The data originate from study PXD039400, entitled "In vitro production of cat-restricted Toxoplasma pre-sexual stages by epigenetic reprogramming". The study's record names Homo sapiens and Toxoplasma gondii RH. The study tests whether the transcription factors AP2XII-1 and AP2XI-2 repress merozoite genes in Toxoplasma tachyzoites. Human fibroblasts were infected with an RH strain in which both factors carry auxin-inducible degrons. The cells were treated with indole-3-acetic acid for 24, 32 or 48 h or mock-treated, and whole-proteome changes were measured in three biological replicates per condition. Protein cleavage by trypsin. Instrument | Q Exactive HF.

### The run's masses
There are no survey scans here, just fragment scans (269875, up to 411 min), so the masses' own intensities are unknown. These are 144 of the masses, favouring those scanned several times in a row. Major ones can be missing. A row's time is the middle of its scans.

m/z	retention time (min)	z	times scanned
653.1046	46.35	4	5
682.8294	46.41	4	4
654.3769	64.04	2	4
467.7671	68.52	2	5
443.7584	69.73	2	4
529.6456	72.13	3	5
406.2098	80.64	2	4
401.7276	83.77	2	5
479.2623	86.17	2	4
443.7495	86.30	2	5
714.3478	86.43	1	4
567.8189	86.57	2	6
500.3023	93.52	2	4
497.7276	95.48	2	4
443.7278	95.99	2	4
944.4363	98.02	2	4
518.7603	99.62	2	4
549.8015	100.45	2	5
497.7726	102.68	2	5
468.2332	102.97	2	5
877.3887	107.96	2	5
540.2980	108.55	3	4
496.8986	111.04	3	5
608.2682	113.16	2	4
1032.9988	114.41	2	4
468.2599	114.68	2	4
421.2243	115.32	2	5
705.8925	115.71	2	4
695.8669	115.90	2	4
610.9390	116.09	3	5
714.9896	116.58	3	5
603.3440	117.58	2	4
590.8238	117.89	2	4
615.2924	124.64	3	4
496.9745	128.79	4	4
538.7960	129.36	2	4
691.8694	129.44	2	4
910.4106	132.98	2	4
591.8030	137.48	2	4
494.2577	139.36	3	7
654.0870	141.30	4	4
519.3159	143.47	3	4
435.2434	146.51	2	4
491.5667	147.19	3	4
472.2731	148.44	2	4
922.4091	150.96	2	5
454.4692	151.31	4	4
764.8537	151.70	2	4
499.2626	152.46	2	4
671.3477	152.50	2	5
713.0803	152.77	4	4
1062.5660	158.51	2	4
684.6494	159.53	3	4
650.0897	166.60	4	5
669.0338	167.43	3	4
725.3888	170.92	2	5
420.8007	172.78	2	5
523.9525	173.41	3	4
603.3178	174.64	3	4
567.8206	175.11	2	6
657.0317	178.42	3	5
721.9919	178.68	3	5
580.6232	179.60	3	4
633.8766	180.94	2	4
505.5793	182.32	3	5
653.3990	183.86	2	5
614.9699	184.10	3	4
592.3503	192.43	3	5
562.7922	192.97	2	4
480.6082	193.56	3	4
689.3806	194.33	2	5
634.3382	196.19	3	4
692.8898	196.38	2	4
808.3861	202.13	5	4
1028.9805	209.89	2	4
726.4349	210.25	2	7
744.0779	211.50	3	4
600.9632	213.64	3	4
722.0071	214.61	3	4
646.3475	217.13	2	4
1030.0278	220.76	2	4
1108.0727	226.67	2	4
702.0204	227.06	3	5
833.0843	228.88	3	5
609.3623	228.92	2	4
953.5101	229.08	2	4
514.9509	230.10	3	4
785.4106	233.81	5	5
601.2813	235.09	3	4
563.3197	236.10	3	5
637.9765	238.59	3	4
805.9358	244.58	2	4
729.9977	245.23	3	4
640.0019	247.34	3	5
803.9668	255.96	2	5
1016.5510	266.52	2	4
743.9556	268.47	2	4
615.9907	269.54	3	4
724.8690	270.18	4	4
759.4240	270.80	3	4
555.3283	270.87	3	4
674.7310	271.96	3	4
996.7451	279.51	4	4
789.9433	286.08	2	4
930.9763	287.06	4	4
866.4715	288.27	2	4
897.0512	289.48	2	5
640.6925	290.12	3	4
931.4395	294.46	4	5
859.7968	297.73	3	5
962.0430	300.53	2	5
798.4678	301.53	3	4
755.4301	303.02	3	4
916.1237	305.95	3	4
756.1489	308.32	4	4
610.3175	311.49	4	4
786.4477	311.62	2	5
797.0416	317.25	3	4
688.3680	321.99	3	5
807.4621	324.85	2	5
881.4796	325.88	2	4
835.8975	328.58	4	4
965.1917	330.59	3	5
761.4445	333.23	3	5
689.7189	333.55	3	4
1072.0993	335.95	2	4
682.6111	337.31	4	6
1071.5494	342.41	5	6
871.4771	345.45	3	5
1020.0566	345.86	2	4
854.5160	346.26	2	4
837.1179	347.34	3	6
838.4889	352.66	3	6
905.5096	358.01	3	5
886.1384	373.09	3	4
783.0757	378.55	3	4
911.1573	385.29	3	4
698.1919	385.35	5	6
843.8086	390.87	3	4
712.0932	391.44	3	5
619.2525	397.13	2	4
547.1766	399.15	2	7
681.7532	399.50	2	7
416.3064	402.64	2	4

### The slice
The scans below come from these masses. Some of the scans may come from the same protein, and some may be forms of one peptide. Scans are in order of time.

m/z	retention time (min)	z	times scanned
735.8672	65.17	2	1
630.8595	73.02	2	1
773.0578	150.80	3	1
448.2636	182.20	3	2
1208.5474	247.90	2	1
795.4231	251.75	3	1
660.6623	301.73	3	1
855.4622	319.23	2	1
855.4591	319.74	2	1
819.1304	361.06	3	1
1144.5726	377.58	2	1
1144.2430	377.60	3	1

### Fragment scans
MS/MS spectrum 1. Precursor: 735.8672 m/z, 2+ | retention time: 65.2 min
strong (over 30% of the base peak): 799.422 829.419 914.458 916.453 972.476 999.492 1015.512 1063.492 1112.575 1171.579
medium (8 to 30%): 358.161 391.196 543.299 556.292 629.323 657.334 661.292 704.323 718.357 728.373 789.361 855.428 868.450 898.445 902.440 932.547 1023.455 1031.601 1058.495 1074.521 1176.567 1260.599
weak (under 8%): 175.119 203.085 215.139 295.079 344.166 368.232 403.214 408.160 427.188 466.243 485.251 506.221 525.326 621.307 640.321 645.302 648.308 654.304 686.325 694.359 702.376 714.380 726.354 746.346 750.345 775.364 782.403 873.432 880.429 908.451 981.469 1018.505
Marked peaks:
y1+	175.119
y3+	403.214
y5+	661.292
y6+	789.361
y7+	902.440
y9+	1074.521
y10+	1171.579
Potential peptides:
#1 IADPTALQEEPMR (0.90)
Protein: NADPH--hemoprotein reductase (BN1205_070320, B9PQP5, Toxoplasma gondii)

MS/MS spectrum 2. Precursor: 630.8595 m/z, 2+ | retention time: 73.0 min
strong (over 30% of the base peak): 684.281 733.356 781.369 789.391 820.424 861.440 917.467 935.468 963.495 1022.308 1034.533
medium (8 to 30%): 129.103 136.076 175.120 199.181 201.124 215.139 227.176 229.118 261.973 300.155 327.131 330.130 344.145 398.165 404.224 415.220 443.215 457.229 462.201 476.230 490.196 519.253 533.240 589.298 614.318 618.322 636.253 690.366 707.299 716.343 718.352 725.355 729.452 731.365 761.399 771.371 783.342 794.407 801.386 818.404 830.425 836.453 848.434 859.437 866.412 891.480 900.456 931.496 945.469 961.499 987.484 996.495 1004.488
Marked peaks:
y1-H2O+	129.103
a2+	199.181
b2+	227.176
EAE internal	330.130
ATLE internal	415.220
LEAE internal	443.215
y4+	476.230
y6+	690.366
y7+	761.399
y8-H2O+	830.425
y8+	848.434
y9-H2O+	917.467
y9+	935.468
y10+	1034.533
Potential peptides:
#1 LIVSSATLEAEK (0.99)
Protein: RNA helicase (BN1205_049280, B9QNV7, Toxoplasma gondii)

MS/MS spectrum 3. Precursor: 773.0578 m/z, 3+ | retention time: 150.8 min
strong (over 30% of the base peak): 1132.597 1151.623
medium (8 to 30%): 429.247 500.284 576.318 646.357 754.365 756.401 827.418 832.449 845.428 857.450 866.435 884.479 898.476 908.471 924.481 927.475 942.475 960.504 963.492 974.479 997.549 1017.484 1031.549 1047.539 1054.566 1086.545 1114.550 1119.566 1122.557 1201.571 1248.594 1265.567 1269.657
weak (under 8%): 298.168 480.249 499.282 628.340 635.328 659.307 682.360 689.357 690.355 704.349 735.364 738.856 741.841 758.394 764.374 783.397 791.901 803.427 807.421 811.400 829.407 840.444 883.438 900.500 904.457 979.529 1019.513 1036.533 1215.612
Marked peaks:
y6-H2O+	628.340
y12++	635.328
y6+	646.357
y13-H2O++	690.355
b8+	735.364
y15-NH3++	783.397
y15++	791.901
y16++	827.418
y8+	832.449
y18++	927.475
y9+	960.504
y10+	1031.549
y11+	1132.597
y12+	1269.657
Potential peptides:
#1 FSSAASLANAQHTAQSVTAAVER (0.90)
Protein: NADPH--hemoprotein reductase (BN1205_070320, B9PQP5, Toxoplasma gondii)

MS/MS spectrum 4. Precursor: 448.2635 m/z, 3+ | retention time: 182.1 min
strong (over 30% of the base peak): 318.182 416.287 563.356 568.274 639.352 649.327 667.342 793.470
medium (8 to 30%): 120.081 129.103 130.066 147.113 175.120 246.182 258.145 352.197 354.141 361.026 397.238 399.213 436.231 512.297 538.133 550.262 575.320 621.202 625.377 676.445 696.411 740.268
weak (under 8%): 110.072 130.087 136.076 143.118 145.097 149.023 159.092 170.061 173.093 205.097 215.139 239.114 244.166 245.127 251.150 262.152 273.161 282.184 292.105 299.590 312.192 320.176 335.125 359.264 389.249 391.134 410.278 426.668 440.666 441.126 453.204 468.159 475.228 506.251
Marked peaks:
imm(H)	110.072
imm(F)	120.081
y1-H2O+	129.103
y1-NH3+	130.087
y1+	147.113
FG internal	205.097
b2+	215.139
HT internal	239.114
y2+	246.182
LH internal	251.150
y5++	282.184
LFG internal	318.182
b3+	352.197
HTD internal	354.141
y3+	359.264
y4+	416.287
b5-H2O+	550.262
y5+	563.356
b5+	568.274
a6+	639.352
b6-H2O+	649.327
b6+	667.342
y6+	676.445
Potential peptides:
#1 TLHTDVLFGLVK (0.99)
Protein: RNA helicase (BN1205_049280, B9QNV7, Toxoplasma gondii)

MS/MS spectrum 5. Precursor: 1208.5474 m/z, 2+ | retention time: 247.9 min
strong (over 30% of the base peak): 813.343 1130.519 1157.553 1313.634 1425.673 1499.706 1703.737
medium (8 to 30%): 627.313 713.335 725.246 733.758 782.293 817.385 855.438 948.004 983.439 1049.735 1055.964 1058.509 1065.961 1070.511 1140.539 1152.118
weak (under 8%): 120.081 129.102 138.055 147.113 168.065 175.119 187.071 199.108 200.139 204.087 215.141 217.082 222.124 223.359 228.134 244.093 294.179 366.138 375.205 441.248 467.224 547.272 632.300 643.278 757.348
Marked peaks:
imm(F)	120.081
y1+	175.119
b2+	199.108
GLG internal	228.134
AVFG internal	375.205
y3+	467.224
b7+	713.335
y7+	813.343
y9+	983.439
y19++	1065.961
y10+	1130.519
y15+	1703.737
Potential peptides:
#1 TPSPAMQGWC[+57.0215]AVFGLGSSDYER (0.90)
Protein: NADPH--hemoprotein reductase (BN1205_070320, B9PQP5, Toxoplasma gondii)
Probable second peptide in the scan: TDADSESDNSDNNTIFVQGLGEGVSTDQVGEFFK, 3+, precursor 1208.21. Ions: y1+ 147.113, b2+ 217.082, y2+ 294.179, y3+ 441.248, y5+ 627.313, y9+ 1070.511, y10+ 1157.553, y12+ 1313.634, y14+ 1499.706

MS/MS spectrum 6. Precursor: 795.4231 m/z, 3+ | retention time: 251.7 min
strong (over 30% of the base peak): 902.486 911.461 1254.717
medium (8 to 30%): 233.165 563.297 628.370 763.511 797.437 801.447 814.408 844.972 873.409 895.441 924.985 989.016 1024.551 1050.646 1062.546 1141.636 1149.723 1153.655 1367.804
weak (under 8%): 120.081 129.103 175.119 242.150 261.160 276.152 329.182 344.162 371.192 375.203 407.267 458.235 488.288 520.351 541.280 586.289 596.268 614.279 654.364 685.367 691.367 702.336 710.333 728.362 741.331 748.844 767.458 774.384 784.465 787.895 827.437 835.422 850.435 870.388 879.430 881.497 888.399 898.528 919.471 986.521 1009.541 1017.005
Marked peaks:
imm(F)	120.081
y1-H2O+	129.103
a2+	233.165
b2+	261.160
y6+	628.370
y7+	784.465
y14++	801.447
y15++	844.972
b8+	870.388
y16++	924.985
y18++	989.016
y19++	1062.546
y10+	1153.655
y11+	1254.717
y12+	1367.804
Potential peptides:
#1 LFFGAC[+57.0215]SSFITQQLRPGDVLK (0.99)
Protein: NADPH--hemoprotein reductase (BN1205_070320, B9PQP5, Toxoplasma gondii)

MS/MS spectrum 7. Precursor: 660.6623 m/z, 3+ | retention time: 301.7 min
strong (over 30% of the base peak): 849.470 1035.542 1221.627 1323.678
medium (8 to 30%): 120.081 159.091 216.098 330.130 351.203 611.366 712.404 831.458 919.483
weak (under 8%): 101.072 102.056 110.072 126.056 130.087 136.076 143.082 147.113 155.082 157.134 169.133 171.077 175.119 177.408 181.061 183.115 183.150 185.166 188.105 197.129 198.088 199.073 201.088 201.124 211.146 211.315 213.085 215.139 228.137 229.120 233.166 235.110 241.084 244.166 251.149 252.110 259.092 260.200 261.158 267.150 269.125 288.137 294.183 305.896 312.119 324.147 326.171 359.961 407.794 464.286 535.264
Marked peaks:
imm(E)	102.056
imm(H)	110.072
imm(F)	120.081
y1-NH3+	130.087
y1+	147.113
imm(W)	159.091
a2+	188.105
IT-H2O internal	197.129
b2-H2O+	198.088
b2-NH3+	199.073
AE internal	201.088
IT internal	215.139
b2+	216.098
FL-CO internal	233.166
EE-H2O internal	241.084
EE internal	259.092
FL internal	261.158
b3-H2O+	269.125
TW internal	288.137
y2+	294.183
AEE-H2O internal	312.119
WH internal	324.147
AEE internal	330.130
y3+	351.203
y4+	464.286
y5+	611.366
y6+	712.404
y7-H2O+	831.458
y7+	849.470
y8+	1035.542
y9+	1221.627
Potential peptides:
#1 NTAEEITWWHTFLGFK (0.99)
Protein: NADPH--hemoprotein reductase (BN1205_070320, B9PQP5, Toxoplasma gondii)

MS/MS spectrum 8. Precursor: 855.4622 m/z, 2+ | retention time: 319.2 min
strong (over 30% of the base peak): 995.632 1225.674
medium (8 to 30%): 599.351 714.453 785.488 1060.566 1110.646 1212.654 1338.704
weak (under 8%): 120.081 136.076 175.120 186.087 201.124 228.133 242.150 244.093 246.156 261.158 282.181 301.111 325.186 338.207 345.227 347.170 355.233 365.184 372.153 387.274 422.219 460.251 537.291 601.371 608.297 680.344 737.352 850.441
Marked peaks:
y1+	175.120
b3+	186.087
GAD internal	244.093
y2+	246.156
PLA internal	282.181
b5+	372.153
y5+	601.371
y6+	714.453
y7+	785.488
y9+	995.632
y10+	1110.646
y11+	1225.674
Potential peptides:
#1 AGGADLDDPLAILLEAR (0.99)
Protein: RNA helicase (BN1205_049280, B9QNV7, Toxoplasma gondii)

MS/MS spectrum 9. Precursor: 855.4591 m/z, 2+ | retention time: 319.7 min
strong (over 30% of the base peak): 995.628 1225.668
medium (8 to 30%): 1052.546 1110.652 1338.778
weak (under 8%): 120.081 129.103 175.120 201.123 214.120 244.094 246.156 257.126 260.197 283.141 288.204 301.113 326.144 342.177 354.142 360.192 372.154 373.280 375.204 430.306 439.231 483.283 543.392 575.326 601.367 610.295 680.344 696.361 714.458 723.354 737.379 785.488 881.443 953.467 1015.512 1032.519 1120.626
Same precursor as scan 8. The peaks in common include scan 8's y1+, y2+, y5+, y6+, y7+, y9+, y10+ and y11+.
Marked peaks:
y1+	175.120
GAD internal	244.094
y2+	246.156
b4+	257.126
GGAD internal	301.113
b5-H2O+	354.142
b5+	372.154
y3+	375.204
y5+	601.367
y6+	714.458
y7+	785.488
y9+	995.628
y10+	1110.652
y11+	1225.668
y12+	1338.778
Potential peptides:
#1 AGGADLDDPLAILLEAR (0.99)
Protein: RNA helicase (BN1205_049280, B9QNV7, Toxoplasma gondii)

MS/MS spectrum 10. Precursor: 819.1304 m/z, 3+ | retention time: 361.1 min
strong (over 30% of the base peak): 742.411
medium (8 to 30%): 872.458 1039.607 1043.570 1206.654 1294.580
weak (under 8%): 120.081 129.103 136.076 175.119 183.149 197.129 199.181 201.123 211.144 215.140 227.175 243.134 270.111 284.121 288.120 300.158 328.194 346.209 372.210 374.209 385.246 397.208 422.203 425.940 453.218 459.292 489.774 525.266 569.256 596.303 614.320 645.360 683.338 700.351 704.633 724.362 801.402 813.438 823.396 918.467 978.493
Marked peaks:
y1-H2O+	129.103
imm(Y)	136.076
LP-CO internal	183.149
TL-H2O internal	197.129
LI-CO internal	199.181
y2-NH3+	201.123
LP internal	211.144
TL internal	215.140
LI internal	227.175
EI internal	243.134
b3-H2O+	270.111
b3+	288.120
EIG internal	300.158
y3+	346.209
PIY internal	374.209
LPGE internal	397.208
y4+	459.292
PGELQ internal	525.266
b6-H2O+	569.256
PGELQA internal	596.303
y6+	645.360
b7+	700.351
y7+	742.411
b8+	813.438
b10+	1039.607
y10+	1043.570
y11+	1206.654
Potential peptides:
#1 GTEIGELILLPIYSTLPGELQAK (0.90)
Protein: RNA helicase (BN1205_049280, B9QNV7, Toxoplasma gondii)

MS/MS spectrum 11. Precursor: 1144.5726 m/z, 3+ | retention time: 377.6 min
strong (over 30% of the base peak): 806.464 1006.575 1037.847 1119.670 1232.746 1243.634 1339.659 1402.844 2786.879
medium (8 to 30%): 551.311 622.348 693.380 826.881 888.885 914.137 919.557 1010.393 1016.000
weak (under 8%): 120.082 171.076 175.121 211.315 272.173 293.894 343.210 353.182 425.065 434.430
Marked peaks:
imm(F)	120.082
y1+	175.121
y2+	272.173
y3+	343.210
y5+	551.311
y6+	622.348
y7+	693.380
y8+	806.464
y9+	919.557
y10+	1006.575
y11+	1119.670
y12+	1232.746
y14+	1402.844
Potential peptides:
#1 LSSSSTFDEDEEAASTQELGLILSLLAAAHAPR via the M+2 peak (0.65)
#2 LSSSSTFDEDEEAASTQ[+0.9840]ELGLILSLLAAAHAPR via the M+1 peak (0.25)
A deamidated peptide is hard to tell from a heavier isotope of the unmodified one.
Protein: NADPH--hemoprotein reductase (BN1205_070320, B9PQP5, Toxoplasma gondii)

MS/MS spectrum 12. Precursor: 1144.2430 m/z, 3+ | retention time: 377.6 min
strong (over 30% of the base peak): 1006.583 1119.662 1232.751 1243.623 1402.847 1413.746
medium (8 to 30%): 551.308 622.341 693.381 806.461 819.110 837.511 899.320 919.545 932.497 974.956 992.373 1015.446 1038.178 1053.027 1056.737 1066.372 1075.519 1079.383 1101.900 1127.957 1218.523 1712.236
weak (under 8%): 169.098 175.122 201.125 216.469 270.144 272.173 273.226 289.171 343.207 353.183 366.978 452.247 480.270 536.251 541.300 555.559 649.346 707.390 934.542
Marked peaks:
AP internal	169.098
y1+	175.122
b2+	201.125
b3-H2O+	270.144
y2+	272.173
y3+	343.207
y4+	480.270
y5+	551.308
y6+	622.341
y7+	693.381
y8+	806.461
y9+	919.545
y10+	1006.583
y11+	1119.662
y12+	1232.751
y14+	1402.847
Potential peptides:
#1 LSSSSTFDEDEEAASTQELGLILSLLAAAHAPR via the M+1 peak (0.90)
Protein: NADPH--hemoprotein reductase (BN1205_070320, B9PQP5, Toxoplasma gondii)

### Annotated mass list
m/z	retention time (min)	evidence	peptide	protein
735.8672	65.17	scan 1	IADPTALQEEPMR	NADPH--hemoprotein reductase (B9PQP5)
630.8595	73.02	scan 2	LIVSSATLEAEK	RNA helicase (B9QNV7)
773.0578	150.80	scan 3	FSSAASLANAQHTAQSVTAAVER	NADPH--hemoprotein reductase (B9PQP5)
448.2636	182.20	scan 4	TLHTDVLFGLVK	RNA helicase (B9QNV7)
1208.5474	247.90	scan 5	TPSPAMQGWC[+57.0215]AVFGLGSSDYER	NADPH--hemoprotein reductase (B9PQP5)
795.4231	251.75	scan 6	LFFGAC[+57.0215]SSFITQQLRPGDVLK	NADPH--hemoprotein reductase (B9PQP5)
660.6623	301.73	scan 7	NTAEEITWWHTFLGFK	NADPH--hemoprotein reductase (B9PQP5)
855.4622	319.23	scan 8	AGGADLDDPLAILLEAR	RNA helicase (B9QNV7)
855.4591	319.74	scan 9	AGGADLDDPLAILLEAR	RNA helicase (B9QNV7)
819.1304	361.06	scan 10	GTEIGELILLPIYSTLPGELQAK	RNA helicase (B9QNV7)
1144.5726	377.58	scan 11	LSSSSTFDEDEEAASTQELGLILSLLAAAHAPR via the M+2 peak (uncertain)	NADPH--hemoprotein reductase (B9PQP5)
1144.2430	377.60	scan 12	LSSSSTFDEDEEAASTQELGLILSLLAAAHAPR via the M+1 peak	NADPH--hemoprotein reductase (B9PQP5)

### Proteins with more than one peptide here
- Scans 1, 3, 5, 6, 7, 11 and 12: 6 peptides of NADPH--hemoprotein reductase (BN1205_070320, B9PQP5, Toxoplasma gondii). These scans cover residues 167-188, 253-265, 336-358, 507-522, 651-683 and 753-773 of its 949 residues.
- Scans 2, 4, 8, 9 and 10: 4 peptides of RNA helicase (BN1205_049280, B9QNV7, Toxoplasma gondii). These scans cover residues 187-203, 532-543, 554-565 and 642-664 of its 1048 residues.